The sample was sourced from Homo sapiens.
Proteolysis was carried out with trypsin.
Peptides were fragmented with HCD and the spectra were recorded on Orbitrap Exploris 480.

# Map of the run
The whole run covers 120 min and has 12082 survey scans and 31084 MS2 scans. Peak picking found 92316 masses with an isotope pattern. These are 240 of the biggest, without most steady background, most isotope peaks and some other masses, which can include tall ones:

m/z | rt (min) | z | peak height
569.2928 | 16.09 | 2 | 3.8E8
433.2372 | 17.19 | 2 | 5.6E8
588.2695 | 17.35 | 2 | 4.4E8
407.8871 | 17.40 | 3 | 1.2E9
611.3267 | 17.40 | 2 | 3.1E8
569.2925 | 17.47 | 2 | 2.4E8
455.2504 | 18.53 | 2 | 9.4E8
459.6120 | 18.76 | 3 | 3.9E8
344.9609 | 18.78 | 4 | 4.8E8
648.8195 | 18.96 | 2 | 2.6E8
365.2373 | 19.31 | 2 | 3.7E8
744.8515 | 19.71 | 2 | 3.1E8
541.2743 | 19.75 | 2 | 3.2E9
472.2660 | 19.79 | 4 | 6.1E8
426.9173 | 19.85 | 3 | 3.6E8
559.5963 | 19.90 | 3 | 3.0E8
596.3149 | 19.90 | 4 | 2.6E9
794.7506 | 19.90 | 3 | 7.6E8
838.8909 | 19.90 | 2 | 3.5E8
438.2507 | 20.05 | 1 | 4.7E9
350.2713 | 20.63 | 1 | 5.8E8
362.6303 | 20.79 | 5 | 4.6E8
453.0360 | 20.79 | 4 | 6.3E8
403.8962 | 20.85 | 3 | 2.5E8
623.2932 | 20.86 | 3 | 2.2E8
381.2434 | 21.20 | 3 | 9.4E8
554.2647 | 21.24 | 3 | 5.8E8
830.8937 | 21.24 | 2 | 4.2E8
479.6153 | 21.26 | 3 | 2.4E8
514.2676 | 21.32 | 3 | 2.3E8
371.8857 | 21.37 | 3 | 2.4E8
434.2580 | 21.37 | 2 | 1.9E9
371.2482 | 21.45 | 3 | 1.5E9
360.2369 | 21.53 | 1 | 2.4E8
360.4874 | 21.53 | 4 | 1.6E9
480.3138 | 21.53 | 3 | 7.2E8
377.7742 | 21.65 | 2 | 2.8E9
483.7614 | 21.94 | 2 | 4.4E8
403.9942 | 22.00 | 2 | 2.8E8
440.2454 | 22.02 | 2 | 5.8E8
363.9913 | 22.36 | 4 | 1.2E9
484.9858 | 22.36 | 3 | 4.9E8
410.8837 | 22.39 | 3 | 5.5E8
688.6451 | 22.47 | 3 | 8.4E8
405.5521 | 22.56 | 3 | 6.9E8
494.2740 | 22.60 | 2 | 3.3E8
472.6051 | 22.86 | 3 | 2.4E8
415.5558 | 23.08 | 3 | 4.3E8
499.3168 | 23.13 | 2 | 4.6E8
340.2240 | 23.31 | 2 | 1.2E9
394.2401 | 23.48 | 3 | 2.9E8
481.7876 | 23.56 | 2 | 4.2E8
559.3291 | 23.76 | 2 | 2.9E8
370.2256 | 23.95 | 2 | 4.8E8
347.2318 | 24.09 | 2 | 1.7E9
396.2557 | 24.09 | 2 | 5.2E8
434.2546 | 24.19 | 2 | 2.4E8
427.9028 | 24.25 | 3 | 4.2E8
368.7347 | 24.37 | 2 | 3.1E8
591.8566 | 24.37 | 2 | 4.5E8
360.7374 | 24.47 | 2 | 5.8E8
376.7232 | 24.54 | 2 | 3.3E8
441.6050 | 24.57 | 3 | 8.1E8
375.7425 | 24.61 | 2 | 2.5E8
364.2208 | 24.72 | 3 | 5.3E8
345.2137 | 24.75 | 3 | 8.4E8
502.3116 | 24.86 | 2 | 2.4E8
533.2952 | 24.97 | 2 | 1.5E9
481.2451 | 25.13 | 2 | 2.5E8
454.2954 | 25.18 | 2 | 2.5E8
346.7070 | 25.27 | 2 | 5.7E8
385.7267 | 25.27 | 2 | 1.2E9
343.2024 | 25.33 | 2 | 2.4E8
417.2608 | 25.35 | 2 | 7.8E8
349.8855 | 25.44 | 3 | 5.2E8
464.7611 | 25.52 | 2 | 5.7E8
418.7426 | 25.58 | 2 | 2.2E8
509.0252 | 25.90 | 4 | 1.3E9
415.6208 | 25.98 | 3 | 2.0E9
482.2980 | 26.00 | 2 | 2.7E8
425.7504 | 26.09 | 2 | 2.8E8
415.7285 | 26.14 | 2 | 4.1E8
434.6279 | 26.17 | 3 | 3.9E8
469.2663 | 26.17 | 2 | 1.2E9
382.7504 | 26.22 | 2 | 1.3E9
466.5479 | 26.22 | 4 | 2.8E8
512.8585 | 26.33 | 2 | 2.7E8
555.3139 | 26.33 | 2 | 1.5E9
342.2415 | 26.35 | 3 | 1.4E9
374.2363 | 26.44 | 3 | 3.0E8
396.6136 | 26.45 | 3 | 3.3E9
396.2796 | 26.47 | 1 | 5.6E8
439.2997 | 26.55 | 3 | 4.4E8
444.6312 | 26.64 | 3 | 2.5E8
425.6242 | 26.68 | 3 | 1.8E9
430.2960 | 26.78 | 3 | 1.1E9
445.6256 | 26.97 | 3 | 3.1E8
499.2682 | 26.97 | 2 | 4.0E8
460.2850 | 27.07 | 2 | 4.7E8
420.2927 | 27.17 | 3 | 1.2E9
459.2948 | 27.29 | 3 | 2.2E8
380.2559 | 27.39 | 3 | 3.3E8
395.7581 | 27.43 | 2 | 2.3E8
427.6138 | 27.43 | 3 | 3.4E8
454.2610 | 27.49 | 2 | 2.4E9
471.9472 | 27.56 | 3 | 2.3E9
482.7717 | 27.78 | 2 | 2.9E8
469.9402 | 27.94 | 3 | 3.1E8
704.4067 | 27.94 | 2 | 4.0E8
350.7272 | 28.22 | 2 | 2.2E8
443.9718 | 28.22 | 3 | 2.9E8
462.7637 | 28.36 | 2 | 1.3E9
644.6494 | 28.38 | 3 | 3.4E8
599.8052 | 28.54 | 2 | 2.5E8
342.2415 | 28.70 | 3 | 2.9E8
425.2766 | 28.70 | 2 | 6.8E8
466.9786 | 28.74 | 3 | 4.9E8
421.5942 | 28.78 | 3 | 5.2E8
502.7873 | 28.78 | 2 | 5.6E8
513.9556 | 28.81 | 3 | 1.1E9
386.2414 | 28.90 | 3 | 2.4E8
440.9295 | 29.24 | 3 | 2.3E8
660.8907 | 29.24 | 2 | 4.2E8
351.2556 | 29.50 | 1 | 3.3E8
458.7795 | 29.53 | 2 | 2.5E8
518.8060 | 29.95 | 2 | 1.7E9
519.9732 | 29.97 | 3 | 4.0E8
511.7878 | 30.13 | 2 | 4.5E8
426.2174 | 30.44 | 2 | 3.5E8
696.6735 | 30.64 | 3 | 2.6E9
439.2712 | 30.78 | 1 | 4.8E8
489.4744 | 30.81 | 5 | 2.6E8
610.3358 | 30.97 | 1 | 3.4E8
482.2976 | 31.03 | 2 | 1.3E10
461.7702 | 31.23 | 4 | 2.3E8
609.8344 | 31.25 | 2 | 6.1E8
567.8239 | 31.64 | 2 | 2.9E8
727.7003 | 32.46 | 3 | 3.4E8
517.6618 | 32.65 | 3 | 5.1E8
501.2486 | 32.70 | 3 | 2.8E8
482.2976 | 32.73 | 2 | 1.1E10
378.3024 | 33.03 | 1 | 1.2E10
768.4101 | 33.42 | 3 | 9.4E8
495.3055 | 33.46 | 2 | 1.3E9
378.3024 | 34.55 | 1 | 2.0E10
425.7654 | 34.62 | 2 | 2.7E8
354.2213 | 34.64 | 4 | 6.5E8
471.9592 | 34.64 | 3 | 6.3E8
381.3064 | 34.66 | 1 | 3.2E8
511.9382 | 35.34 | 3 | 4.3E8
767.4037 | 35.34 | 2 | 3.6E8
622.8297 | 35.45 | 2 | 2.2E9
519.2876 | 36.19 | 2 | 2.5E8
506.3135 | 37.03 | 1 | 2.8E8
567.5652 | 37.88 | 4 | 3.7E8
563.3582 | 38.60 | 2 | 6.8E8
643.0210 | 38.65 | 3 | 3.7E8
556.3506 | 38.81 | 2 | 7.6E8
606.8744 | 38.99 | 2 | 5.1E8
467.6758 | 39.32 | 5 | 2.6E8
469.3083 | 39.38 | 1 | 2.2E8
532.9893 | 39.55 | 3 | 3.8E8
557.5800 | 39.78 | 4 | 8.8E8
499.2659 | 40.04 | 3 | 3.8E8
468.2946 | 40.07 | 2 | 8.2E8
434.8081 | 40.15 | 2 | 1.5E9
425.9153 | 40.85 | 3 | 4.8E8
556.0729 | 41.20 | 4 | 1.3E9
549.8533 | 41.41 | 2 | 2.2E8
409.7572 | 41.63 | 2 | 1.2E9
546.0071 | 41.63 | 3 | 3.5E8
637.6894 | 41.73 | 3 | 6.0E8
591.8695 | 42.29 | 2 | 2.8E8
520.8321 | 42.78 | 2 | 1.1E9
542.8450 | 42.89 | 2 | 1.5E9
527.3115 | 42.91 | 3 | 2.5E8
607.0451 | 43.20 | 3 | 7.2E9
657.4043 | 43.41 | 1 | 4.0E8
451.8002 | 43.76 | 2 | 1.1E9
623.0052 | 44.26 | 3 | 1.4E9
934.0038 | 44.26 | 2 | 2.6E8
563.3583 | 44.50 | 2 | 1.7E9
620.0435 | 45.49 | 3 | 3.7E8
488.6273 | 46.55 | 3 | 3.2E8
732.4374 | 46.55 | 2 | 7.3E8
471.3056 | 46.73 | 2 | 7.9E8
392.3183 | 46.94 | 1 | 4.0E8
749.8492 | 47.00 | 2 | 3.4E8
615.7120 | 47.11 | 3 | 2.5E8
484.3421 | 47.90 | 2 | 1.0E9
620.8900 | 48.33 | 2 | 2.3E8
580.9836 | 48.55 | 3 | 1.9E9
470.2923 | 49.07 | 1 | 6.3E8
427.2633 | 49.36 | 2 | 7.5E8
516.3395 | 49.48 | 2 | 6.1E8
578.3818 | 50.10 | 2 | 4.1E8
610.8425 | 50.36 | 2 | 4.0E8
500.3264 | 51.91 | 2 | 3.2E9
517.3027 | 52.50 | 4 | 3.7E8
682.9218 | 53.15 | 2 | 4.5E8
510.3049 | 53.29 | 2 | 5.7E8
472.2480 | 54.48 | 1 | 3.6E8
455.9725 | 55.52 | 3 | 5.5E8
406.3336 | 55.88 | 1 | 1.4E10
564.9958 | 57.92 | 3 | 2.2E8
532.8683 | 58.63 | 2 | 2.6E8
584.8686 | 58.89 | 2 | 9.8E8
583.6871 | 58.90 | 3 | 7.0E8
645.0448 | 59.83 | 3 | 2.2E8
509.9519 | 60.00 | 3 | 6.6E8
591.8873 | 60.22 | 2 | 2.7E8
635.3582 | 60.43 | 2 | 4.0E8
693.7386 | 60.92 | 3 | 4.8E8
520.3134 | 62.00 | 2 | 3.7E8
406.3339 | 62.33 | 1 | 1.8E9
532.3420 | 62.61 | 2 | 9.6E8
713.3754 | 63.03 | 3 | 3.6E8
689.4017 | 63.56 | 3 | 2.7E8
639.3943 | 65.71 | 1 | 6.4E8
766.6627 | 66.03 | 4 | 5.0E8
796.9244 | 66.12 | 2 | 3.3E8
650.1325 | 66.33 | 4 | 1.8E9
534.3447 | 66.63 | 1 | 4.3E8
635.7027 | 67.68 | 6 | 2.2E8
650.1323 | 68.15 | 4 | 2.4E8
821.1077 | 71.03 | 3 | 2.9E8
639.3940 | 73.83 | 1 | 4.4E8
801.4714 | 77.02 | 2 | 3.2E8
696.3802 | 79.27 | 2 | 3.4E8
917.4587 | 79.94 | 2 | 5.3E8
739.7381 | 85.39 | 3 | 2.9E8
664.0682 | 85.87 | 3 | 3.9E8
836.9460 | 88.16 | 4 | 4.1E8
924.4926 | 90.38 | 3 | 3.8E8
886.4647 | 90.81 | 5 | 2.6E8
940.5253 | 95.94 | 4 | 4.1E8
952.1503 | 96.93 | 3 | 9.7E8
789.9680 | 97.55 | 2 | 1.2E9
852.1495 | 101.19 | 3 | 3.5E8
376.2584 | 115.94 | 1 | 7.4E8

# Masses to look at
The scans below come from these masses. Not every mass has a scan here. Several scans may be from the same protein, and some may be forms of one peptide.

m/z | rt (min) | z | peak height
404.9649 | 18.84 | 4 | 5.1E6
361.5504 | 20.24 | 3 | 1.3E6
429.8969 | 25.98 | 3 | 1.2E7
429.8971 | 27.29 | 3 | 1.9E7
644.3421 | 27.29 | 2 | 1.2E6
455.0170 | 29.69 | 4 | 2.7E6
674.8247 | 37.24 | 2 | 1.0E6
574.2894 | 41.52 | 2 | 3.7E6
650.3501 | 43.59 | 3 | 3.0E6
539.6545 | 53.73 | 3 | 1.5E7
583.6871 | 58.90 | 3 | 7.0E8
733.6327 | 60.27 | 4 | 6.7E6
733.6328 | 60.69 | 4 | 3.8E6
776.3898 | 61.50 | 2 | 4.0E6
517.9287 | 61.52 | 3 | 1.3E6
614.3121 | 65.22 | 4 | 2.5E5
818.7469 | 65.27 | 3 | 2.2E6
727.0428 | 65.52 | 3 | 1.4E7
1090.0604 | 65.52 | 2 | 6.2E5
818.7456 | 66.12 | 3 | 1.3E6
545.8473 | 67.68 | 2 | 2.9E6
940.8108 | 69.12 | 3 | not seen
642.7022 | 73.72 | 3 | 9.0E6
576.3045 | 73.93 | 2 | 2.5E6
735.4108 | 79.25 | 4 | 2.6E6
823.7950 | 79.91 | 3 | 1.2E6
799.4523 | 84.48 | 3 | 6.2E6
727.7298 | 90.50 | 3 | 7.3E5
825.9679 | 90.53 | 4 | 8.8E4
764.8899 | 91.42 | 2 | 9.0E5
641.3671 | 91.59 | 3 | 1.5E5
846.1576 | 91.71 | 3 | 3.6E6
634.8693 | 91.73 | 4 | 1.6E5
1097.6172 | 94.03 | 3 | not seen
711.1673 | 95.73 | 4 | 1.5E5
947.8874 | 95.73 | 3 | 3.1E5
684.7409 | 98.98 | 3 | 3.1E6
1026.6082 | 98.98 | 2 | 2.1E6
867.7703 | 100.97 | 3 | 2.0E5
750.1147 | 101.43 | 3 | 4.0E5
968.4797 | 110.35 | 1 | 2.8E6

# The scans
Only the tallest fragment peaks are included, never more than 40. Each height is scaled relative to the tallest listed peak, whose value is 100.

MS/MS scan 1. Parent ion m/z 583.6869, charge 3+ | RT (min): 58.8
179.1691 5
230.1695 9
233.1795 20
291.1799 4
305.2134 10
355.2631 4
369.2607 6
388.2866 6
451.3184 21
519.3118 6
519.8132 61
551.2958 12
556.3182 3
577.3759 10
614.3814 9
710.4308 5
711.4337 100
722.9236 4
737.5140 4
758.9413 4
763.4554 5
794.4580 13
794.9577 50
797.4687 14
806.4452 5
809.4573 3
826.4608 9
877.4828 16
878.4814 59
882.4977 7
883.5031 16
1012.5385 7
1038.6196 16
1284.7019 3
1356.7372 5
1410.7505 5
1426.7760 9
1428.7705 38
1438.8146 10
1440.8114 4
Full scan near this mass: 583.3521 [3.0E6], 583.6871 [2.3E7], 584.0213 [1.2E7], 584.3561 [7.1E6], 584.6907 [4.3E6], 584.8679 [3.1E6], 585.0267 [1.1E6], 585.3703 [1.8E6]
Best match: (tmtpro)-K(tmtpro)Q(deam)GDLM(ox)K(tmtpro)
P(correct): 0.75
Next best: (tmtpro)-K(tmtpro)QGDLM(ox)K(tmtpro) with an M+1 precursor (confidence 0.05)
Protein: Catenin alpha-1 (CTNNA1, P35221), if the peptide is right
Peak labels (top candidate):
305.21 cleaved tag
369.26 b1 2+
451.32 y1
519.81 b4 2+
711.43 y3
737.51 b1
826.46 y4
883.50 y5
1012.54 y6
1038.62 b4

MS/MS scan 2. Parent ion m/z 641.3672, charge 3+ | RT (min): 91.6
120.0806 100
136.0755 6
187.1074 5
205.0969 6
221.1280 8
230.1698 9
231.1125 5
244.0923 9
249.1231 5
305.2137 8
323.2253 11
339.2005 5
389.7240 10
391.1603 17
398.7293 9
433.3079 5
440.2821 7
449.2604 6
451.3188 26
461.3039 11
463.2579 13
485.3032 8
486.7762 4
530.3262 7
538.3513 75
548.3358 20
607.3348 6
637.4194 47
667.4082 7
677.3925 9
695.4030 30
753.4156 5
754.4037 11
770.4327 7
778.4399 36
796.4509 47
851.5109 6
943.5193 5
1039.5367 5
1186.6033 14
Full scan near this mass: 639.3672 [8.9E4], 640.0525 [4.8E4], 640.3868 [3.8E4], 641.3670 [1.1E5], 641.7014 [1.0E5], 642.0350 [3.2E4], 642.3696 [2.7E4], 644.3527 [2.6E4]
Best match: (tmtpro)-GVSFTFGADVVSK(tmtpro)
P(correct): 0.99
Protein: Serine/threonine-protein phosphatase PP1-beta catalytic subunit (PPP1CB, P62140)
Peak labels:
120.08 imm(F)
187.11 internal VS
205.10 internal FG
221.13 internal FT-CO
231.11 internal FT-H2O
244.09 internal GAD
249.12 internal FT
305.21 cleaved tag
391.16 internal FGAD
433.31 a2
451.32 y1
461.30 b2
530.33 b3-H2O
538.35 y2
548.34 b3
637.42 y3
667.41 a4
677.39 b4-H2O
695.40 b4
778.44 b5-H2O
796.45 b5
851.51 y5
943.52 b6
1186.60 b9

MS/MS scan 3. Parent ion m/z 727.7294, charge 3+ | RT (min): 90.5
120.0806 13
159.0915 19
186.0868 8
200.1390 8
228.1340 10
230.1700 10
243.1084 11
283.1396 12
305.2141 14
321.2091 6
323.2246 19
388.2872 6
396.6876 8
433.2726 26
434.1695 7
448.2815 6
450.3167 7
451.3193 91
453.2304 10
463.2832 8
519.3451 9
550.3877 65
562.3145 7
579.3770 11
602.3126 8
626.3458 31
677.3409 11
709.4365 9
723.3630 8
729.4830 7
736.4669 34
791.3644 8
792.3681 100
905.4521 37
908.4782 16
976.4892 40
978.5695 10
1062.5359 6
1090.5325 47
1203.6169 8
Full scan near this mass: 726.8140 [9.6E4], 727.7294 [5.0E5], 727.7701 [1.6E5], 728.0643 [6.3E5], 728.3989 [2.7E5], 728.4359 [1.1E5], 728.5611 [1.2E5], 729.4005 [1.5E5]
Best match: (tmtpro)-QEDDLANINQWVK(tmtpro)
P(correct): 0.99
Protein: Alpha-2-antiplasmin (SERPINF2, P08697)
Peak labels:
159.09 imm(W)
186.09 internal AN
200.14 internal NI-CO
228.13 internal NI
243.11 internal NQ
305.21 cleaved tag
433.27 b1
451.32 y1
550.39 y2
562.31 b2
677.34 b3
736.47 y3
792.37 b4
905.45 b5
976.49 b6
978.57 y5
1062.54 a7
1090.53 b7
1203.62 b8

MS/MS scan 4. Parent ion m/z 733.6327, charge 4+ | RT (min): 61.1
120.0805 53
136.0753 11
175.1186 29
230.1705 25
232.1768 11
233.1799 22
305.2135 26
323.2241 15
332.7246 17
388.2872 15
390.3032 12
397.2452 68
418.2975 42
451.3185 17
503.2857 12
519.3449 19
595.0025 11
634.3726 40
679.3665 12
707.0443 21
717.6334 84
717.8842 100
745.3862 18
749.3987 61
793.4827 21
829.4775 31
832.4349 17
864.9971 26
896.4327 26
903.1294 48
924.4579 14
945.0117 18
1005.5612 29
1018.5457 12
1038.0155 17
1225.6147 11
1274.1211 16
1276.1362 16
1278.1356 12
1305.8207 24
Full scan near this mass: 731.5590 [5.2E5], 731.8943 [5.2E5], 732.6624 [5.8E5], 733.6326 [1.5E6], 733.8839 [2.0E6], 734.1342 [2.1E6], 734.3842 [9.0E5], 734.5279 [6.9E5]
Best match: (tmtpro)-ITDN(deam)M(ox)FC(cam)AGYK(tmtpro)PDEGK(tmtpro)R
P(correct): 0.99
Protein: Prothrombin (F2, P00734)
Peak labels:
120.08 imm(F)
136.08 imm(Y)
175.12 y1
305.21 cleaved tag
332.72 y3 2+
390.30 a1
397.25 y4 2+
418.30 b1
503.29 y6 2+
519.34 b2
634.37 b3
679.37 y12 3+
717.63 precursor-CH4SO 4+
717.88 precursor-CH4SO 4+ isotope
749.40 b4
793.48 y4
829.48 y9 2+
832.43 b5-CH4SO
865.00 y10 2+
896.43 b5
945.01 y11 2+
1005.56 y6
1018.55 y12 2+

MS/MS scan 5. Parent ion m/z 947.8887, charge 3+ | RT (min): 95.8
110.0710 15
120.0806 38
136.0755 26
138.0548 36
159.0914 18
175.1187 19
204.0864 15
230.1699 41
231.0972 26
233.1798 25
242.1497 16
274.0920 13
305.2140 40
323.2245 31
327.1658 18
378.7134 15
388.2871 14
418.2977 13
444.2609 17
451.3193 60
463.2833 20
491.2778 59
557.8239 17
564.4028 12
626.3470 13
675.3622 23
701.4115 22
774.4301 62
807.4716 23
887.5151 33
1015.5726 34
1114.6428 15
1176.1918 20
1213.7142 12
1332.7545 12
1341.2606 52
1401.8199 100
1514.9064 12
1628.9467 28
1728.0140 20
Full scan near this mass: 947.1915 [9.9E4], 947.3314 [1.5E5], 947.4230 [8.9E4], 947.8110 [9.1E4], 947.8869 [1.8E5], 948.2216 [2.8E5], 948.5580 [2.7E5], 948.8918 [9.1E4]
Best match: (tmtpro)-GQ(deam)PSVLQVVNLPIVERPVC(cam)K(tmtpro)
P(correct): 0.98
Protein: Prothrombin (F2, P00734)
Peak labels:
242.15 internal LQ
305.21 cleaved tag
451.32 y1
463.28 a2
491.28 b2
675.36 b4
701.41 y9 2+
774.43 b5
807.47 y4
887.52 b6
1015.57 b7
1114.64 b8
1176.19 y18 2+
1213.71 b9
1401.82 y9
1514.91 y10
1628.95 y11
1728.01 y12

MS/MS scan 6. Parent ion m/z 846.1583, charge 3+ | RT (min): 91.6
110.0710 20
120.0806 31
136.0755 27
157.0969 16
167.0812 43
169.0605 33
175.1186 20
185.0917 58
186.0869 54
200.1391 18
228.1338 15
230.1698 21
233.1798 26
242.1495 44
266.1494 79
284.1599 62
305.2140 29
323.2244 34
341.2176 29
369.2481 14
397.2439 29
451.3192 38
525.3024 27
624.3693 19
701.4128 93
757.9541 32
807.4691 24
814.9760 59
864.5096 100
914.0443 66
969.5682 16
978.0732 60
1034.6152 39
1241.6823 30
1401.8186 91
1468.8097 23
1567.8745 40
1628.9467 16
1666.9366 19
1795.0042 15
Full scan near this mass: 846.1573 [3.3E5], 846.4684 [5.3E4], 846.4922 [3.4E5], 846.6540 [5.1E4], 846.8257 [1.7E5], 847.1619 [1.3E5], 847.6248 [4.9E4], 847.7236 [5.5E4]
Against scan 5, this peptide measures about 305.19 Da lighter. Shared peaks include that scan's y1, y4, y9, y9 2+ and y11. Moved by the same mass: that scan's b2 to 186.09.
Best match: GQPSVLQVVNLPIVERPVC(cam)K(tmtpro)
P(correct): 0.99
Protein: Prothrombin (F2, P00734)
Peak labels:
157.10 internal PS-CO
167.08 internal PS-H2O
169.06 b2-NH3
185.09 internal PS
186.09 b2
200.14 internal QV-CO
228.13 internal QV
242.15 internal LQ
266.15 internal PSV-H2O
284.16 internal PSV
305.21 cleaved tag
341.22 internal VLQ
397.24 internal PSVL
451.32 y1
525.30 internal PSVLQ
624.37 internal PSVLQV
701.41 y9 2+
757.95 y10 2+
807.47 y4
814.98 y11 2+
864.51 y12 2+
969.57 y14-NH3 2+
978.07 y14 2+
1034.62 y15 2+
1401.82 y9
1628.95 y11

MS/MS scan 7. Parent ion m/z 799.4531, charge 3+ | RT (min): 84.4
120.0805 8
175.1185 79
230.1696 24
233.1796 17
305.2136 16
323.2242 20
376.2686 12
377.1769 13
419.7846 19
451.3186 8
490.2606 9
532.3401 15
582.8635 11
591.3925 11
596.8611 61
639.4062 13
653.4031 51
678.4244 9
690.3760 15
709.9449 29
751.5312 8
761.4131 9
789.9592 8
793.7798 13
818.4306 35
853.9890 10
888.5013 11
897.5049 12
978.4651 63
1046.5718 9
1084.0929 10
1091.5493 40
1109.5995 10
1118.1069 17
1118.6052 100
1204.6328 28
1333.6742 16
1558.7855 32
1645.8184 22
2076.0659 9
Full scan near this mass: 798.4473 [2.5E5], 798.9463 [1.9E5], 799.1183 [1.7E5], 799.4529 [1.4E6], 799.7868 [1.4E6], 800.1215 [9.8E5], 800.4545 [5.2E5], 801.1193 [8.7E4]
Best match: not identified

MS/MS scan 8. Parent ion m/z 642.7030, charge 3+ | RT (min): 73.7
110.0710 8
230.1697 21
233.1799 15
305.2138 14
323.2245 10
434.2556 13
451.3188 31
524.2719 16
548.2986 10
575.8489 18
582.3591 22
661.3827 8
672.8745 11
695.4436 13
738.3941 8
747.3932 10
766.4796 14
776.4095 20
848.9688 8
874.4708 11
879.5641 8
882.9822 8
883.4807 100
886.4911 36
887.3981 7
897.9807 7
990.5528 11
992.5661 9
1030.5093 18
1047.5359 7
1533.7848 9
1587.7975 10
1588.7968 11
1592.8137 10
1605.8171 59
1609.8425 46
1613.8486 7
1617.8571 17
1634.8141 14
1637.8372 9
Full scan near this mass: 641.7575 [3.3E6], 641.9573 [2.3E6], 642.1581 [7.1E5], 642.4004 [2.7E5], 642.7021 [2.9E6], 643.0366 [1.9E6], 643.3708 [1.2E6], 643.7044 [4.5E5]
Best match: (tmtpro)-ENLDRDIALMK(tmtpro)
P(correct): 0.99
Protein: Prothrombin (F2, P00734)
Peak labels:
305.21 cleaved tag
434.26 b1
451.32 y1
524.27 b6 2+
548.30 b2
575.85 y7 2+
582.36 y2
661.38 b3
672.87 b9 2+
695.44 y3
738.39 b10 2+
766.48 y4
776.41 b4
879.56 y5
1030.51 b6-NH3
1047.54 b6

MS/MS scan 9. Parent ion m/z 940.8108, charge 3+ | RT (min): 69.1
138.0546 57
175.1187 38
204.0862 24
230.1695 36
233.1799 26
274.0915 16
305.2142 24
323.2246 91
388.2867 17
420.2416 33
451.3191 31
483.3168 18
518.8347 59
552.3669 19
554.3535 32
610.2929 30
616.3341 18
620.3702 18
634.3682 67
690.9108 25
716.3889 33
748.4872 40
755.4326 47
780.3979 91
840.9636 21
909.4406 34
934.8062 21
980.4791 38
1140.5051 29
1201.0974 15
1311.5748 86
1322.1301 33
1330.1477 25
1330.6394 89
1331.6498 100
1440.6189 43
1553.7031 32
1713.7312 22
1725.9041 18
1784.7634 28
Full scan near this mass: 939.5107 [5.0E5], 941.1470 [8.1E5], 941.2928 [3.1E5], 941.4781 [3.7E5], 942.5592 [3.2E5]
Best match: (tmtpro)-DK(tmtpro)LAAC(cam)LEGNC(cam)AEGLGTNYR
P(correct): 0.99
Protein: Prothrombin (F2, P00734)
Peak labels:
175.12 y1
305.21 cleaved tag
420.24 b1
483.32 b3 2+
518.83 b4 2+
554.35 b5 2+
610.29 y5
634.37 b6 2+
690.91 b7 2+
755.43 b8 2+
780.40 y7
840.96 b10 2+
909.44 y8
934.81 precursor-H2O 3+
980.48 y9
1140.51 y10
1201.10 y19 2+
1311.57 y12
1440.62 y13
1553.70 y14
1713.73 y15
1784.76 y16

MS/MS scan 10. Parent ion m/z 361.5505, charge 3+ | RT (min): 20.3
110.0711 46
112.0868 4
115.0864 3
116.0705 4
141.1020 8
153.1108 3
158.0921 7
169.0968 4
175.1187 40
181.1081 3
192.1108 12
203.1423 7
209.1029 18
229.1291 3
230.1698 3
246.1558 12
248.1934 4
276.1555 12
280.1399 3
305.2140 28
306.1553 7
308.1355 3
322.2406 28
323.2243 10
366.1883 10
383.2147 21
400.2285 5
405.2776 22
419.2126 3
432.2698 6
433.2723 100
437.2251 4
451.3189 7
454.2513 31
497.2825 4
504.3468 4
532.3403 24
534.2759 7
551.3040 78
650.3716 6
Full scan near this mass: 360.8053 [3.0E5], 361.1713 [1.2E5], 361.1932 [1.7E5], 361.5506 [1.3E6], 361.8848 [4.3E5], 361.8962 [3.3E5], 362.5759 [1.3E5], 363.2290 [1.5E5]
Best match: (tmtpro)-QVPAHAR
P(correct): 0.99
Protein: Complement factor B (CFB, P00751)
Peak labels:
110.07 imm(H)
112.09 imm(R-NH3)
141.10 internal PA-CO
158.09 y1-NH3
169.10 internal PA
175.12 y1
181.11 internal AH-CO
192.11 y3 2+
209.10 internal AH
229.13 y2-NH3
246.16 y2
276.16 y5 2+
280.14 internal AHA
305.21 cleaved tag
306.16 internal PAH
366.19 y3-NH3
383.21 y3
405.28 a1
433.27 b1
437.23 y4-NH3
454.25 y4
504.35 a2
532.34 b2
534.28 y5-NH3
551.30 y5
650.37 y6

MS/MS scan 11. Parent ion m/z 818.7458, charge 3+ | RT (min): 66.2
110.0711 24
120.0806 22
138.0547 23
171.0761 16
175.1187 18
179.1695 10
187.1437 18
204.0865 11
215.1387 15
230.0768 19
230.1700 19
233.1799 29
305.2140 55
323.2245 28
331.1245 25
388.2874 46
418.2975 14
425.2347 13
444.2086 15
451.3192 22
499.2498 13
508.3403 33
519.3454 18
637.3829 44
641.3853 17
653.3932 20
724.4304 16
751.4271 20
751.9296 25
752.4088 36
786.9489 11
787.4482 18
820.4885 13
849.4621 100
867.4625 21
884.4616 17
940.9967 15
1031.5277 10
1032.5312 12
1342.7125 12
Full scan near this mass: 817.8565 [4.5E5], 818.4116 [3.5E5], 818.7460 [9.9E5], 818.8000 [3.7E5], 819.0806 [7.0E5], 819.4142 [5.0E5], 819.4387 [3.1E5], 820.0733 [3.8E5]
Best match: ITDNMFC(cam)AGYK(tmtpro)PDEGK(tmtpro)
P(correct): 0.99
Protein: Prothrombin (F2, P00734)
Peak labels:
120.08 imm(F)
187.14 a2
215.14 b2
230.08 internal DN
305.21 cleaved tag
331.12 internal TDN
425.23 y5 2+
444.21 b4
451.32 y1
508.34 y2
637.38 y3
641.39 y6 2+
653.39 internal GYK(tmtpro)
724.43 internal AGYK(tmtpro)
751.43 y8 2+
751.93 y8 2+ isotope
752.41 y4
786.95 y9 2+
787.45 y9 2+ isotope
849.46 y5

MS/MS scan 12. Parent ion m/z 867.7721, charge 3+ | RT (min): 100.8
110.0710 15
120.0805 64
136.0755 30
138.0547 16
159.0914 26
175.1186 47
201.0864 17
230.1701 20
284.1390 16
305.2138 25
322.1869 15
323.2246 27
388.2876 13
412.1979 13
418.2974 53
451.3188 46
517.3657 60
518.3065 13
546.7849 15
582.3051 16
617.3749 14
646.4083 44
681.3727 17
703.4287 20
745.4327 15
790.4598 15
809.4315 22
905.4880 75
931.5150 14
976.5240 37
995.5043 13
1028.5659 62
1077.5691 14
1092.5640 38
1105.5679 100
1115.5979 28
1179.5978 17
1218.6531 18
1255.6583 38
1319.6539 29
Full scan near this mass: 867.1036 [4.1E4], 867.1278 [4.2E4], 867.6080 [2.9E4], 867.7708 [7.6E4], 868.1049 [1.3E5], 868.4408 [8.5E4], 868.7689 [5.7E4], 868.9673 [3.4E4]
Best match: (tmtpro)-IVEGSDAEIGM(ox)SPWQVM(ox)LFR
P(correct): 0.99
Protein: Prothrombin (F2, P00734)
Peak labels:
120.08 imm(F)
159.09 imm(W)
175.12 y1
201.09 internal AE
284.14 internal PW
305.21 cleaved tag
322.19 y2
412.20 internal PWQ
418.30 b1
517.37 b2
518.31 y4-CH4SO
546.78 y8 2+
582.31 y4
617.37 y5-CH4SO
646.41 b3
681.37 y5
703.43 b4
745.43 y6-CH4SO
790.46 b5
809.43 y6
905.49 b6
931.52 y7-CH4SO
976.52 b7
995.50 y7
1028.57 y8-CH4SO
1077.57 a8
1092.56 y8
1105.57 b8
1115.60 y9-CH4SO
1179.60 y9
1218.65 b9
1319.65 y11-CH4SO

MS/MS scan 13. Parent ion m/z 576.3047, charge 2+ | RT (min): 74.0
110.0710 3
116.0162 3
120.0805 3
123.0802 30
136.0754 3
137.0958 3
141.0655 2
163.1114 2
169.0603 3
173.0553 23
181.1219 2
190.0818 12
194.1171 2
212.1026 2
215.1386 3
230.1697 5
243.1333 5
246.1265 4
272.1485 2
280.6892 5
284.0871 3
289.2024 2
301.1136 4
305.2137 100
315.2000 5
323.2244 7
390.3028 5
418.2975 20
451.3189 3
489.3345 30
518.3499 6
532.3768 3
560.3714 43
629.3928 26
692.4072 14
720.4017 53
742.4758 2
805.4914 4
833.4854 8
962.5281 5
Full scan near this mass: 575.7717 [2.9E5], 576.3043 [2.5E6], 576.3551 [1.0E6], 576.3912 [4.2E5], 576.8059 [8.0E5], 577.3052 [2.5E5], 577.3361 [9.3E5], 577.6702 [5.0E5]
Best match: (tmtpro)-LAAC(cam)LEGN
P(correct): 0.99
Protein: Prothrombin (F2, P00734)
Peak labels:
173.06 y2-NH3
190.08 y2
215.14 internal LE-CO
243.13 internal LE
301.11 y3-H2O
305.21 cleaved tag
390.30 a1
418.30 b1
489.33 b2
532.38 a3
560.37 b3
692.41 a4
720.40 b4
805.49 a5
833.49 b5
962.53 b6

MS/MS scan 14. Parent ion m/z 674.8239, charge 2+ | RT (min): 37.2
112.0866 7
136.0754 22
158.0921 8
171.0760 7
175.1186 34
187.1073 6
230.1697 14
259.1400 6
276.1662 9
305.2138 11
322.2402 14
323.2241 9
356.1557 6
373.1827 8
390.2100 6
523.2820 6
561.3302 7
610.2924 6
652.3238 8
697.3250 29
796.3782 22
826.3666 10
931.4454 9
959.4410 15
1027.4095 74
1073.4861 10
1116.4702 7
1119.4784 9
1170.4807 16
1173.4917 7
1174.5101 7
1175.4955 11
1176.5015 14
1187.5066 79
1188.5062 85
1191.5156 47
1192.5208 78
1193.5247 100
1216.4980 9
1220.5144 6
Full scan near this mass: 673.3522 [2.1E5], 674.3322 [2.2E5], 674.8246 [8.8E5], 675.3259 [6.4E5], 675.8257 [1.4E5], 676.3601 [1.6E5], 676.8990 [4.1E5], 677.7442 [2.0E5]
Best match: (tmtpro)-W(diox)ESGYNTR
P(correct): 0.90
Protein: Lysozyme C (LYZ, P61626)
Peak labels:
112.09 imm(R-NH3)
136.08 imm(Y)
158.09 y1-NH3
175.12 y1
259.14 y2-NH3
276.17 y2
305.21 cleaved tag
373.18 y3-NH3
390.21 y3
523.28 b1
610.29 y5
652.32 b2
697.33 y6
796.38 b4
826.37 y7
931.45 a5
959.44 b5
1073.49 b6

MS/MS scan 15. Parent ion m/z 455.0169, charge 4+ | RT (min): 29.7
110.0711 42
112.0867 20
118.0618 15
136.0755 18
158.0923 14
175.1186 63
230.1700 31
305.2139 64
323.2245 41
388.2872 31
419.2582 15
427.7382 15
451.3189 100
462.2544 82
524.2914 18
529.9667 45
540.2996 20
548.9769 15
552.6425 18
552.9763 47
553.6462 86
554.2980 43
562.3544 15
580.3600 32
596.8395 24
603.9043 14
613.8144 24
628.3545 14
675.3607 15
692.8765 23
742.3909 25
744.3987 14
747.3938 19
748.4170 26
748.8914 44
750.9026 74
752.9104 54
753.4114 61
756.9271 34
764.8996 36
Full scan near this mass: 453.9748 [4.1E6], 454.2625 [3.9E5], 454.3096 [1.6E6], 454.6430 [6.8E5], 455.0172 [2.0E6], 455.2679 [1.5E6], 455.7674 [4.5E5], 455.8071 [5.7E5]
Best match: (tmtpro)-TRYERNIEK(tmtpro)
P(correct): 0.55
Protein: Prothrombin (F2, P00734), if the peptide is right
Peak labels:
112.09 imm(R-NH3)
136.08 imm(Y)
305.21 cleaved tag
427.74 b4 2+
451.32 y1
554.30 b6-NH3 2+
562.35 b2
580.36 y2
628.35 y7 2+
675.36 b8-NH3 2+

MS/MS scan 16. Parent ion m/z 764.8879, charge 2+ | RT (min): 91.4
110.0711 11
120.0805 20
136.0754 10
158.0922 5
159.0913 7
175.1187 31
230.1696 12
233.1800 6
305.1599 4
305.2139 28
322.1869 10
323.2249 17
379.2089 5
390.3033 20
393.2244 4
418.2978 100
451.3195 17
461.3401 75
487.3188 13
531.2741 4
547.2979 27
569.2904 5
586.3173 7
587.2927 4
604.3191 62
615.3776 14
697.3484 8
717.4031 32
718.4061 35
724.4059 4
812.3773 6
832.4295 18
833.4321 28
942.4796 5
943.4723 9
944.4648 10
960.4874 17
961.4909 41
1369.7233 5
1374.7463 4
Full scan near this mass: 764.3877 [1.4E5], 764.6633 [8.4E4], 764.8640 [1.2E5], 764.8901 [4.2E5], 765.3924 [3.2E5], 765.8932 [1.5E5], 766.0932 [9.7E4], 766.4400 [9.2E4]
Best match: (tmtpro)-LC(triox)QDLGPGAFR
P(correct): 0.90
Protein: Alpha-2-antiplasmin (SERPINF2, P08697)
Peak labels:
120.08 imm(F)
158.09 y1-NH3
175.12 y1
305.16 y2-NH3
305.21 cleaved tag
322.19 y2
390.30 a1
393.22 y3
418.30 b1
547.30 y5
569.29 b2
587.29 y6-NH3
604.32 y6
697.35 b3
717.40 y7
812.38 b4
832.43 y8
942.48 y9-H2O
960.49 y9

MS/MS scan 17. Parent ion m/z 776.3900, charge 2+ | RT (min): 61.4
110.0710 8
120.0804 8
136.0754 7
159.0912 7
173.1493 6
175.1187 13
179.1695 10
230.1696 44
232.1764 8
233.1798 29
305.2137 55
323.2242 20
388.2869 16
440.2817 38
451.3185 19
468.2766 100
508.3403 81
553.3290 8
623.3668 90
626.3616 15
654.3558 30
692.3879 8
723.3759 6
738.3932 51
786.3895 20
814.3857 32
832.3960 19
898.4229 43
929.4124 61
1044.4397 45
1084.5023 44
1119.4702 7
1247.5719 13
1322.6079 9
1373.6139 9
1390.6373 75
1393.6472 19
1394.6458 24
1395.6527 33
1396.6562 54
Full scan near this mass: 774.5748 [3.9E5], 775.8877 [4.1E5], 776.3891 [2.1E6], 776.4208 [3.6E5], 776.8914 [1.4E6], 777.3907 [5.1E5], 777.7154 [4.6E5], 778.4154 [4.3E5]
Best match: (tmtpro)-YWC(cam)N(deam)DGK(tmtpro)
P(correct): 0.99
Protein: Lysozyme C (LYZ, P61626)
Peak labels:
136.08 imm(Y)
159.09 imm(W)
305.21 cleaved tag
440.28 a1
451.32 y1
468.28 b1
508.34 y2
623.37 y3
626.36 a2
654.36 b2
738.39 y4
786.39 a3
814.39 b3
898.42 y5
929.41 b4
1044.44 b5
1084.50 y6

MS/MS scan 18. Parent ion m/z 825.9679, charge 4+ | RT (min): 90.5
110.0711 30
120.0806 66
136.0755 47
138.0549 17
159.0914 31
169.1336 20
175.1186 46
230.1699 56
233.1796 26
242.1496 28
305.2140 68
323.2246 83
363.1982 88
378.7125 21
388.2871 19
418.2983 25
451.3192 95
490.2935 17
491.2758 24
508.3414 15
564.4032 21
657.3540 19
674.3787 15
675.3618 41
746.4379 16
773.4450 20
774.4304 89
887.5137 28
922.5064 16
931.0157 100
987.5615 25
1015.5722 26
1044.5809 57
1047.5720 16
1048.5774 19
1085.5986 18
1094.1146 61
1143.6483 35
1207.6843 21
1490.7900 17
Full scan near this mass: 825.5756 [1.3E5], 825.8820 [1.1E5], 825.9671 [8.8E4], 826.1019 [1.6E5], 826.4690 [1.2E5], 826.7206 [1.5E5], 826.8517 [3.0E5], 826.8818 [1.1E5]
Against scan 5, this peptide measures about 459.20 Da heavier. Shared peaks include scan 5's b2, b4, b5, b6 and b7. Shifted by that mass, divided by the ion's charge: scan 5's y9 2+ to 931.02 (y13 2+ here).
Best match: (tmtpro)-GQ(deam)PSVLQVVNLPIVERPVC(cam)K(tmtpro)DSTR
P(correct): 0.85
Protein: Prothrombin (F2, P00734)
Peak labels:
175.12 y1
242.15 internal LQ
305.21 cleaved tag
363.20 y3
491.28 b2
657.35 b4-H2O
675.36 b4
746.44 a5
774.43 b5
887.51 b6
922.51 y13-NH3 2+
931.02 y13 2+
987.56 y14 2+
1015.57 b7
1044.58 y15 2+
1085.60 y16-NH3 2+
1094.11 y16 2+
1143.65 y17 2+
1207.68 y18 2+

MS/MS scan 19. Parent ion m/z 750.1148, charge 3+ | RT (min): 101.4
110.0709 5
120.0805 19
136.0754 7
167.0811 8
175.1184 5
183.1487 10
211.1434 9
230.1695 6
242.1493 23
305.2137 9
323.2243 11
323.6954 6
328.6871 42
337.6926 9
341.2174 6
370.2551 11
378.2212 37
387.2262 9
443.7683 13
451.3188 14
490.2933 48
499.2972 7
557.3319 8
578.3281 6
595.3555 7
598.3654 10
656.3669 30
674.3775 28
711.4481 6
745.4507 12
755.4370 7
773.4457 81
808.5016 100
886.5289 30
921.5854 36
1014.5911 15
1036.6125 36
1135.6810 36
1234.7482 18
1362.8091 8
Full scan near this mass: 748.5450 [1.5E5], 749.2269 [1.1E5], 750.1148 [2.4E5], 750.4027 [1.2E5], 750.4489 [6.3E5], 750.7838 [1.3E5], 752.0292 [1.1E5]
Best match: (tmtpro)-GQPSVLQVVNLPIVERPV
P(correct): 0.90
Protein: Prothrombin (F2, P00734)
Peak labels:
183.15 internal LP-CO
211.14 internal LP
242.15 internal LQ
305.21 cleaved tag
341.22 internal VLQ
490.29 b2
595.36 internal PIVER
656.37 b4-H2O
674.38 b4
745.45 a5
755.44 b5-H2O
773.45 b5
886.53 b6
1014.59 b7
1036.61 y9
1135.68 y10
1234.75 y11
1362.81 y12

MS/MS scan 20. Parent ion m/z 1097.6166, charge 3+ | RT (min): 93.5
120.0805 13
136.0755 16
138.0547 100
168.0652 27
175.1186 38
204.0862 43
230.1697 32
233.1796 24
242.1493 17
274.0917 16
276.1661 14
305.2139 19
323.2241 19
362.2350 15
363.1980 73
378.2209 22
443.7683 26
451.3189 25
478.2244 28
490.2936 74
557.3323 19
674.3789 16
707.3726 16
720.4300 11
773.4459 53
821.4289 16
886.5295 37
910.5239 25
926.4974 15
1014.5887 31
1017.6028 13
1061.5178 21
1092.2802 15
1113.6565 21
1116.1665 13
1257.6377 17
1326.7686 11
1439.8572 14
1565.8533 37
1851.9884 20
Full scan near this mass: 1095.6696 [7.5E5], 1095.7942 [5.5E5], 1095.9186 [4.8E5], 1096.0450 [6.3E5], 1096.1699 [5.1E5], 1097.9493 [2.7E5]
Compared with scan 19, the neutral mass is about 1042.51 Da heavier. Recurring here: scan 19's b2, b4, b5, b6 and b7.
Best match: (tmtpro)-GQPSVLQVVNLPIVERPVC(triox)K(tmtpro)DSTR
P(correct): 0.90
Protein: Prothrombin (F2, P00734)
Peak labels:
175.12 y1
242.15 internal LQ
276.17 y2
305.21 cleaved tag
362.24 b1
363.20 y3
478.22 y4
490.29 b2
674.38 b4
707.37 y9 2+
773.45 b5
821.43 y11 2+
886.53 b6
910.52 y5
926.50 y13 2+
1014.59 b7
1017.60 b16 2+
1061.52 y6
1113.66 b8
1257.64 y8
1326.77 b10
1439.86 b11
1851.99 y13

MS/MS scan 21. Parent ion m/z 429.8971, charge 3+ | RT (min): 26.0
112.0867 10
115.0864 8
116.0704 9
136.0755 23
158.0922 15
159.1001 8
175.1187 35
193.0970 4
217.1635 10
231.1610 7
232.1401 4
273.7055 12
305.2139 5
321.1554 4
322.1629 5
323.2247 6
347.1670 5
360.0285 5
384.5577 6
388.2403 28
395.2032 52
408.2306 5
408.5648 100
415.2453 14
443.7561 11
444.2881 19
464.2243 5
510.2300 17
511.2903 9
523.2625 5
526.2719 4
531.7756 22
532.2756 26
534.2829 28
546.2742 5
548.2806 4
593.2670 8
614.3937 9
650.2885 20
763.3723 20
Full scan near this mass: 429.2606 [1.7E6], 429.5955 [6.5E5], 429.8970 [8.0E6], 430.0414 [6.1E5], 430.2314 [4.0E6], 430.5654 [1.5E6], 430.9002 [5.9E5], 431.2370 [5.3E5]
Best match: (tmtpro)-RLGM(ox)DGYR
P(correct): 0.99
Protein: Lysozyme C (LYZ, P61626)
Peak labels:
112.09 imm(R-NH3)
136.08 imm(Y)
158.09 y1-NH3
175.12 y1
231.16 b1 2+
305.21 cleaved tag
321.16 y2-NH3
395.20 y3
408.56 precursor-CH4SO 3+
510.23 y4
548.28 b7-H2O 2+
593.27 y5-CH4SO
614.39 b3-NH3
650.29 y6-CH4SO
763.37 y7-CH4SO

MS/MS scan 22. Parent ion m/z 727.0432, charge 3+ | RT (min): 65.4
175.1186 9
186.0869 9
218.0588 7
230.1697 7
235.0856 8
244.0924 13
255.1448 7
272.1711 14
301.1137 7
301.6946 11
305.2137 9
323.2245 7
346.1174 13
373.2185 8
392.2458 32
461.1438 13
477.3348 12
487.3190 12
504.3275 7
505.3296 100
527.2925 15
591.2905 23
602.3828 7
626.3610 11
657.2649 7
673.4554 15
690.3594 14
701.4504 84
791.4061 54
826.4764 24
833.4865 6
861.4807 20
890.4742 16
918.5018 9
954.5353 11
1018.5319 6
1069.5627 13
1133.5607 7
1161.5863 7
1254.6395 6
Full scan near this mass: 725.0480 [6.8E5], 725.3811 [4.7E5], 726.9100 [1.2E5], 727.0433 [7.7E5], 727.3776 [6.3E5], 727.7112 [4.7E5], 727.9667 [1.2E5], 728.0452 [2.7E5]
Best match: (tmtpro)-SIPVC(cam)GQDQVTVAM(ox)TPR
P(correct): 0.99
Protein: Prothrombin (F2, P00734)
Peak labels:
175.12 y1
186.09 internal GQ
218.06 internal C(cam)G
244.09 internal QD
255.14 y2-NH3
272.17 y2
301.11 internal GQD
305.21 cleaved tag
346.12 internal C(cam)GQ
373.22 y3
392.25 b1
461.14 internal C(cam)GQD
477.33 a2
487.32 b2-H2O
505.33 b2
527.29 y5-CH4SO
591.29 y5
602.38 b3
626.36 y6-CH4SO
657.26 internal PVC(cam)GQD
673.46 a4
690.36 y6
701.45 b4
791.41 y7
826.48 y8-CH4SO
833.49 a5
861.48 b5
890.47 y8
918.50 b6
954.54 y9-CH4SO
1018.53 y9
1069.56 y10-CH4SO
1133.56 y10
1161.59 b8
1254.64 y12-CH4SO

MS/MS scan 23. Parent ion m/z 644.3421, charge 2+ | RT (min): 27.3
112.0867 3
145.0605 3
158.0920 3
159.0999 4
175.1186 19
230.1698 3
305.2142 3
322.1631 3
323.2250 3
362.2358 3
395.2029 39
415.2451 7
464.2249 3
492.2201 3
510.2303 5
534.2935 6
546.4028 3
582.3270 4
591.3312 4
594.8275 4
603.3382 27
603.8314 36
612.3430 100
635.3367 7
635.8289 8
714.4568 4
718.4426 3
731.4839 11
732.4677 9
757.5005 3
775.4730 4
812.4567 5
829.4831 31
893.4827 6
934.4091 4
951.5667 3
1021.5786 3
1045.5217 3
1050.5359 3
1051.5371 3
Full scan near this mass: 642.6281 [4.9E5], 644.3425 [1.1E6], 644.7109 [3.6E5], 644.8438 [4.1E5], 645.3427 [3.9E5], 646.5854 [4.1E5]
The same neutral mass as scan 21, in a different charge state. Shared peaks include scan 21's y1, y3 and y4.
Best match: (tmtpro)-RLGM(ox)DGYR
P(correct): 0.90
Protein: Lysozyme C (LYZ, P61626)
Peak labels:
112.09 imm(R-NH3)
158.09 y1-NH3
175.12 y1
305.21 cleaved tag
395.20 y3
492.22 y4-H2O
510.23 y4
546.40 a2
612.34 precursor-CH4SO 2+
635.34 precursor-H2O 2+
635.83 precursor-NH3 2+
714.46 b4-CH4SO
829.48 b5-CH4SO
893.48 b5

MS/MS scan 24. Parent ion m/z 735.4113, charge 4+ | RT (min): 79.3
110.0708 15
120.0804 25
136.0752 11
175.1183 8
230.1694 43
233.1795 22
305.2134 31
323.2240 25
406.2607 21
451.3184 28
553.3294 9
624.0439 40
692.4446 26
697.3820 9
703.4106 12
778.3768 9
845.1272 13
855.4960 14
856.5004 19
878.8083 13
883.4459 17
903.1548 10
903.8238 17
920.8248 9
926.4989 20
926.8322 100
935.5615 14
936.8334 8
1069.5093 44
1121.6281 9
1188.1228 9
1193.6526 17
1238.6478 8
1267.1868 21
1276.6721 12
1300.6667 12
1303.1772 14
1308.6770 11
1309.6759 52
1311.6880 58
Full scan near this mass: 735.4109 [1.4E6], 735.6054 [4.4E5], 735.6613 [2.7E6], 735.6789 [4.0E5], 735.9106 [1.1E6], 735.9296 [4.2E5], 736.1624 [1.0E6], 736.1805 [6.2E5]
Best match: (tmtpro)-TFGSGEADC(cam)GLRPLFE(me)K(tmtpro)K(tmtpro)
P(correct): 0.35
Protein: Prothrombin (F2, P00734), if the peptide is right
Peak labels:
120.08 imm(F)
305.21 cleaved tag
406.26 b1
451.32 y1
553.33 b2
624.04 y10 3+
692.44 y6 2+
697.38 b4
778.38 b12 2+
845.13 y17 3+
883.45 b6
935.56 y10 2+
1069.51 b8
1121.63 y14 2+
1193.65 y16 2+
1267.19 y17 2+

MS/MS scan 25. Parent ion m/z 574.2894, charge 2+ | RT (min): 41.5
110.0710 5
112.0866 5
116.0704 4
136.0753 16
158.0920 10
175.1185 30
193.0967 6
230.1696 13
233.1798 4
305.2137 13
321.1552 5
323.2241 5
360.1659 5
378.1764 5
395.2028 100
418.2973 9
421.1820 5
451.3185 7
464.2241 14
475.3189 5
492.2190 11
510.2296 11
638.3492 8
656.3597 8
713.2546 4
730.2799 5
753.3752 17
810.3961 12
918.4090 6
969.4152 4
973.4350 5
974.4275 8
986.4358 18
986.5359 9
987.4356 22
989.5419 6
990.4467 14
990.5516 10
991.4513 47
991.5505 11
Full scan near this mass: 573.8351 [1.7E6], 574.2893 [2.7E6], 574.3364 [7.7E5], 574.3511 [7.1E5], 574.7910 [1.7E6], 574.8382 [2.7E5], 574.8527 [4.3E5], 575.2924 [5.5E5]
Against scan 21, this peptide measures about 140.11 Da lighter. Recurring here: that scan's y1, y3 and y4.
Best match: (tmtpro)-LGM(diox)DGYR
P(correct): 0.90
Protein: Lysozyme C (LYZ, P61626)
Peak labels:
112.09 imm(R-NH3)
136.08 imm(Y)
158.09 y1-NH3
175.12 y1
305.21 cleaved tag
321.16 y2-NH3
378.18 y3-NH3
395.20 y3
418.30 b1
475.32 b2
492.22 y4-H2O
510.23 y4
638.35 b3
713.25 y6-NH3
730.28 y6
753.38 b4
810.40 b5

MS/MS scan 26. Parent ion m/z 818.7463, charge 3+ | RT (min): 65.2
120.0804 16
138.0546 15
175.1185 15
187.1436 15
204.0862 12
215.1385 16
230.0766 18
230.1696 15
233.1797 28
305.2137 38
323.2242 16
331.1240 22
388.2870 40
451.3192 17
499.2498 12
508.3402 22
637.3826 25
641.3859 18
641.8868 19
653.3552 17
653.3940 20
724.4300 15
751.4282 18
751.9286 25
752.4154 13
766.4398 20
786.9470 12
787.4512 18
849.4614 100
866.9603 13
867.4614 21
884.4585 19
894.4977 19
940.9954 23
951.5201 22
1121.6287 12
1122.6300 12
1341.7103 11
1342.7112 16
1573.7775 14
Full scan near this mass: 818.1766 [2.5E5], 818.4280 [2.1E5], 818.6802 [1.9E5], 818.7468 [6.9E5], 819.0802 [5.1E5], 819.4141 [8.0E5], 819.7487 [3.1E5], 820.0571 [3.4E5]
Same precursor as scan 11. Recurring here: scan 11's y1, y2, y3, y4, y5, y6 2+, y8 2+ and y9 2+.
Best match: ITDNMFC(cam)AGYK(tmtpro)PDEGK(tmtpro)
P(correct): 0.99
Protein: Prothrombin (F2, P00734)
Peak labels:
120.08 imm(F)
187.14 a2
215.14 b2
305.21 cleaved tag
331.12 internal TDN
451.32 y1
508.34 y2
637.38 y3
641.39 y6 2+
641.89 y6 2+ isotope
653.39 internal GYK(tmtpro)
724.43 internal AGYK(tmtpro)
751.43 y8 2+
751.93 y8 2+ isotope
752.42 y4
786.95 y9 2+
787.45 y9 2+ isotope
849.46 y5
866.96 y10 2+
867.46 y10 2+ isotope

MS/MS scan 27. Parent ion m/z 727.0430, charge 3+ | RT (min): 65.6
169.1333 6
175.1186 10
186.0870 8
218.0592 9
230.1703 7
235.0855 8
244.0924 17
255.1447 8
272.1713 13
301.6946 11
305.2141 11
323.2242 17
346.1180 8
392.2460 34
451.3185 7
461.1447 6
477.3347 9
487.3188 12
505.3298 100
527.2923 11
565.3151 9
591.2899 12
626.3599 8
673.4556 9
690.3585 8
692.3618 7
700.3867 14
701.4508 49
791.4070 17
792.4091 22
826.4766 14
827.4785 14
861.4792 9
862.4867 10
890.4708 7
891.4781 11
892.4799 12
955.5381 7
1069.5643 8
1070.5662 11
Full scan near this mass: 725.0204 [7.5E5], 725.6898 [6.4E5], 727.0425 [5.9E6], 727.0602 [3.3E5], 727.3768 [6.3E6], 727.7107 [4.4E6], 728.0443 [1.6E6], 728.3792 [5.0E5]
The same precursor as scan 22 and at about the same time. Shared peaks include that scan's b4, b5, y1, y2, y5, y6, y7 and y8.
Best match: (tmtpro)-SIPVC(cam)GQDQVTVAM(ox)TPR
P(correct): 0.99
Protein: Prothrombin (F2, P00734)
Peak labels:
175.12 y1
186.09 internal GQ
218.06 internal C(cam)G
244.09 internal QD
255.14 y2-NH3
272.17 y2
305.21 cleaved tag
346.12 internal C(cam)GQ
392.25 b1
461.14 internal C(cam)GQD
477.33 a2
487.32 b2-H2O
505.33 b2
527.29 y5-CH4SO
591.29 y5
626.36 y6-CH4SO
673.46 a4
690.36 y6
701.45 b4
791.41 y7
826.48 y8-CH4SO
827.48 y8-CH4SO isotope
861.48 b5
890.47 y8
1069.56 y10-CH4SO

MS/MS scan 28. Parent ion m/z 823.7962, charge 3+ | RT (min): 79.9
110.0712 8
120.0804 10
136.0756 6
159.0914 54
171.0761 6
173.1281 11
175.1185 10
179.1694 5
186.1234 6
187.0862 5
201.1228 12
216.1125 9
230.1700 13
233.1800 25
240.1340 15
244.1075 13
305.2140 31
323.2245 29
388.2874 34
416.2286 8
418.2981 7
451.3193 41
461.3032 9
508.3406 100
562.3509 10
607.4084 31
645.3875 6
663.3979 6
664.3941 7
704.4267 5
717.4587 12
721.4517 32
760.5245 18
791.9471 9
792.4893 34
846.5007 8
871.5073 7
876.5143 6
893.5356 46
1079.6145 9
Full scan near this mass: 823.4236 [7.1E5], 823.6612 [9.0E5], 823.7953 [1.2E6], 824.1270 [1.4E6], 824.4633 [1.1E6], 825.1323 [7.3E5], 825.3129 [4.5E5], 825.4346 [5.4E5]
Best match: VTGWGNLK(tmtpro)ETWTANVGK(tmtpro)
P(correct): 0.99
Protein: Prothrombin (F2, P00734)
Peak labels:
159.09 imm(W)
173.13 a2
201.12 b2
216.11 internal GW-CO
240.13 b3-H2O
244.11 internal GW
305.21 cleaved tag
451.32 y1
508.34 y2
562.35 internal K(tmtpro)E
607.41 y3
645.39 internal K(tmtpro)ET-H2O
663.40 internal K(tmtpro)ET
704.43 y4-NH3
717.46 internal GNLK(tmtpro)
721.45 y4
792.49 y5
871.51 y10 2+
876.51 y6-NH3
893.54 y6
1079.61 y7

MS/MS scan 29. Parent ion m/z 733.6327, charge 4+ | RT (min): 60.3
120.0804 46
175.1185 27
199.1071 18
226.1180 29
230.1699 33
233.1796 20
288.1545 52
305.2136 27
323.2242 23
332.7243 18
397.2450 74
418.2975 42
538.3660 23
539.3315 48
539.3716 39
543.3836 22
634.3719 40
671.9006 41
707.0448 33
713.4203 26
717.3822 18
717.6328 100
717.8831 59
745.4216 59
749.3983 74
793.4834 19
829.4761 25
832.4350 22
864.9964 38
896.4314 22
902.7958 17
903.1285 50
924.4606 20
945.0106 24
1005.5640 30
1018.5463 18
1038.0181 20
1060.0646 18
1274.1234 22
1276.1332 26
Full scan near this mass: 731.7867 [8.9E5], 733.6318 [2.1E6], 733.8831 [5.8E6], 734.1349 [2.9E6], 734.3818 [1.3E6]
Same precursor as scan 4. Recurring here: scan 4's y3 2+, y4, y4 2+, y6, y9 2+, y10 2+, y11 2+ and y12 2+.
Best match: (tmtpro)-ITDN(deam)M(ox)FC(cam)AGYK(tmtpro)PDEGK(tmtpro)R
P(correct): 0.99
Protein: Prothrombin (F2, P00734)
Peak labels:
120.08 imm(F)
175.12 y1
305.21 cleaved tag
332.72 y3 2+
397.25 y4 2+
418.30 b1
634.37 b3
717.63 precursor-CH4SO 4+
717.88 precursor-CH4SO 4+ isotope
749.40 b4
793.48 y4
829.48 y9 2+
832.44 b5-CH4SO
865.00 y10 2+
896.43 b5
945.01 y11 2+
1005.56 y6
1018.55 y12 2+

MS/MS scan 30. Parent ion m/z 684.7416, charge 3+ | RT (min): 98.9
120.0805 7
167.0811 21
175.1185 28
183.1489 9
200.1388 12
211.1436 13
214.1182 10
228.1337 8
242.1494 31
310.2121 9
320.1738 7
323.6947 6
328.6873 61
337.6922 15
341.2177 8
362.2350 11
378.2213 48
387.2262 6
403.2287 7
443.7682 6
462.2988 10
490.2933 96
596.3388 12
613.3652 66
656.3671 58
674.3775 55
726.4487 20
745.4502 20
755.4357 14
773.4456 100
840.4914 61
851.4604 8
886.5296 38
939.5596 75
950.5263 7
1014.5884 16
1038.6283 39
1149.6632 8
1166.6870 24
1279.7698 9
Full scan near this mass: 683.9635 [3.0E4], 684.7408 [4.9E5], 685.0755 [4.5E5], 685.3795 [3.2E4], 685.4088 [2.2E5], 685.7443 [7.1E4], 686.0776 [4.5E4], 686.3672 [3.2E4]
Against scan 19, this peptide measures about 196.12 Da lighter. Shared peaks include scan 19's b2, b4, b5, b6 and b7. Shifted by that mass: that scan's y9 to 840.49 (y7 here), y10 to 939.56 (y8 here), y11 to 1038.63 (y9 here), y12 to 1166.69 (y10 here).
Best match: (tmtpro)-GQPSVLQVVNLPIVER
P(correct): 0.99
Protein: Prothrombin (F2, P00734)
Peak labels:
175.12 y1
183.15 internal LP-CO
200.14 internal QV-CO
211.14 internal LP
214.12 internal VN
228.13 internal QV
242.15 internal LQ
310.21 internal PIV
341.22 internal VLQ
362.24 b1
403.23 y3
462.30 a2
490.29 b2
596.34 y5-NH3
613.37 y5
656.37 b4-H2O
674.38 b4
726.45 y6
745.45 a5
755.44 b5-H2O
773.45 b5
840.49 y7
886.53 b6
939.56 y8
1014.59 b7
1038.63 y9
1149.66 y10-NH3
1166.69 y10
1279.77 y11

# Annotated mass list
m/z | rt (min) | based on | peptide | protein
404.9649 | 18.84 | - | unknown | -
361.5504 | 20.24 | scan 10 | (tmtpro)-QVPAHAR | CFB
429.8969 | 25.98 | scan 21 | (tmtpro)-RLGM(ox)DGYR | LYZ
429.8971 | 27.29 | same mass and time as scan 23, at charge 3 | (tmtpro)-RLGM(ox)DGYR | LYZ
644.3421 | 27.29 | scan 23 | (tmtpro)-RLGM(ox)DGYR | LYZ
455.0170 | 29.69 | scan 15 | (tmtpro)-TRYERNIEK(tmtpro) (uncertain) | F2, if the peptide is right
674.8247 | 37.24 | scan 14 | (tmtpro)-W(diox)ESGYNTR | LYZ
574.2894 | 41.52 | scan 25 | (tmtpro)-LGM(diox)DGYR | LYZ
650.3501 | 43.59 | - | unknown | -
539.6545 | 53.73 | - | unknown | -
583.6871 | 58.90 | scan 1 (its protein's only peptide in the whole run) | (tmtpro)-K(tmtpro)Q(deam)GDLM(ox)K(tmtpro) (uncertain) | CTNNA1, if the peptide is right (rests on one peptide)
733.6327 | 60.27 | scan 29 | (tmtpro)-ITDN(deam)M(ox)FC(cam)AGYK(tmtpro)PDEGK(tmtpro)R | F2
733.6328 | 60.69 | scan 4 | (tmtpro)-ITDN(deam)M(ox)FC(cam)AGYK(tmtpro)PDEGK(tmtpro)R | F2
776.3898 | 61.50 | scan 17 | (tmtpro)-YWC(cam)N(deam)DGK(tmtpro) | LYZ
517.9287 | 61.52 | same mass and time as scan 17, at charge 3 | (tmtpro)-YWC(cam)N(deam)DGK(tmtpro) | LYZ
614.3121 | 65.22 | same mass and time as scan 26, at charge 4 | ITDNMFC(cam)AGYK(tmtpro)PDEGK(tmtpro) | F2
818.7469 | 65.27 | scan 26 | ITDNMFC(cam)AGYK(tmtpro)PDEGK(tmtpro) | F2
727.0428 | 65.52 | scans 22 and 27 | (tmtpro)-SIPVC(cam)GQDQVTVAM(ox)TPR | F2
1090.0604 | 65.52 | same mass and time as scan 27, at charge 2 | (tmtpro)-SIPVC(cam)GQDQVTVAM(ox)TPR | F2
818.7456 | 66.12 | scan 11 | ITDNMFC(cam)AGYK(tmtpro)PDEGK(tmtpro) | F2
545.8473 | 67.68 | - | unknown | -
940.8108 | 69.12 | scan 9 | (tmtpro)-DK(tmtpro)LAAC(cam)LEGNC(cam)AEGLGTNYR | F2
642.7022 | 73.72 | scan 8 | (tmtpro)-ENLDRDIALMK(tmtpro) | F2
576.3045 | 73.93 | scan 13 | (tmtpro)-LAAC(cam)LEGN | F2
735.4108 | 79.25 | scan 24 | (tmtpro)-TFGSGEADC(cam)GLRPLFE(me)K(tmtpro)K(tmtpro) (only a guess) | F2, if the peptide is right
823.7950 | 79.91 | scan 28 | VTGWGNLK(tmtpro)ETWTANVGK(tmtpro) | F2
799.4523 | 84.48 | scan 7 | unknown | -
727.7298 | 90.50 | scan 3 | (tmtpro)-QEDDLANINQWVK(tmtpro) | SERPINF2
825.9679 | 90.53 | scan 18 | (tmtpro)-GQ(deam)PSVLQVVNLPIVERPVC(cam)K(tmtpro)DSTR | F2
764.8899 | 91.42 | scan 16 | (tmtpro)-LC(triox)QDLGPGAFR | SERPINF2
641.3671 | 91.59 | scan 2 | (tmtpro)-GVSFTFGADVVSK(tmtpro) | PPP1CB
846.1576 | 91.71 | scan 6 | GQPSVLQVVNLPIVERPVC(cam)K(tmtpro) | F2
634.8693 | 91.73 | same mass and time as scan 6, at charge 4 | GQPSVLQVVNLPIVERPVC(cam)K(tmtpro) | F2
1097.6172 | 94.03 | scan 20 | (tmtpro)-GQPSVLQVVNLPIVERPVC(triox)K(tmtpro)DSTR | F2
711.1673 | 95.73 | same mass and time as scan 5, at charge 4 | (tmtpro)-GQ(deam)PSVLQVVNLPIVERPVC(cam)K(tmtpro) | F2
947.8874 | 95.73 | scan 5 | (tmtpro)-GQ(deam)PSVLQVVNLPIVERPVC(cam)K(tmtpro) | F2
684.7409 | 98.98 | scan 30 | (tmtpro)-GQPSVLQVVNLPIVER | F2
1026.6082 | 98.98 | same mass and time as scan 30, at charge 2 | (tmtpro)-GQPSVLQVVNLPIVER | F2
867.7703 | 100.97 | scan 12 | (tmtpro)-IVEGSDAEIGM(ox)SPWQVM(ox)LFR | F2
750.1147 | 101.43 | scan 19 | (tmtpro)-GQPSVLQVVNLPIVERPV | F2
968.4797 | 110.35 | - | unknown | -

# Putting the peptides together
- Scans 3 and 16: 2 peptides of Alpha-2-antiplasmin (SERPINF2, P08697). These scans cover residues 151-161 and 197-209 of its 491 residues.
- Scans 4, 5, 6, 8, 9, 11, 12, 13, 18, 19, 20, 22, 26, 27, 28, 29 and 30: 12 peptides of Prothrombin (F2, P00734). These scans cover residues 98-117, 182-198, 364-383, 457-467, 501-541 and 544-560 of its 622 residues. Scans 15 and 24 may belong here too.
- Scans 14, 17, 21, 23 and 25: 4 peptides of Lysozyme C (LYZ, P61626). These scans cover residues 32-39, 52-59 and 81-87 of its 148 residues.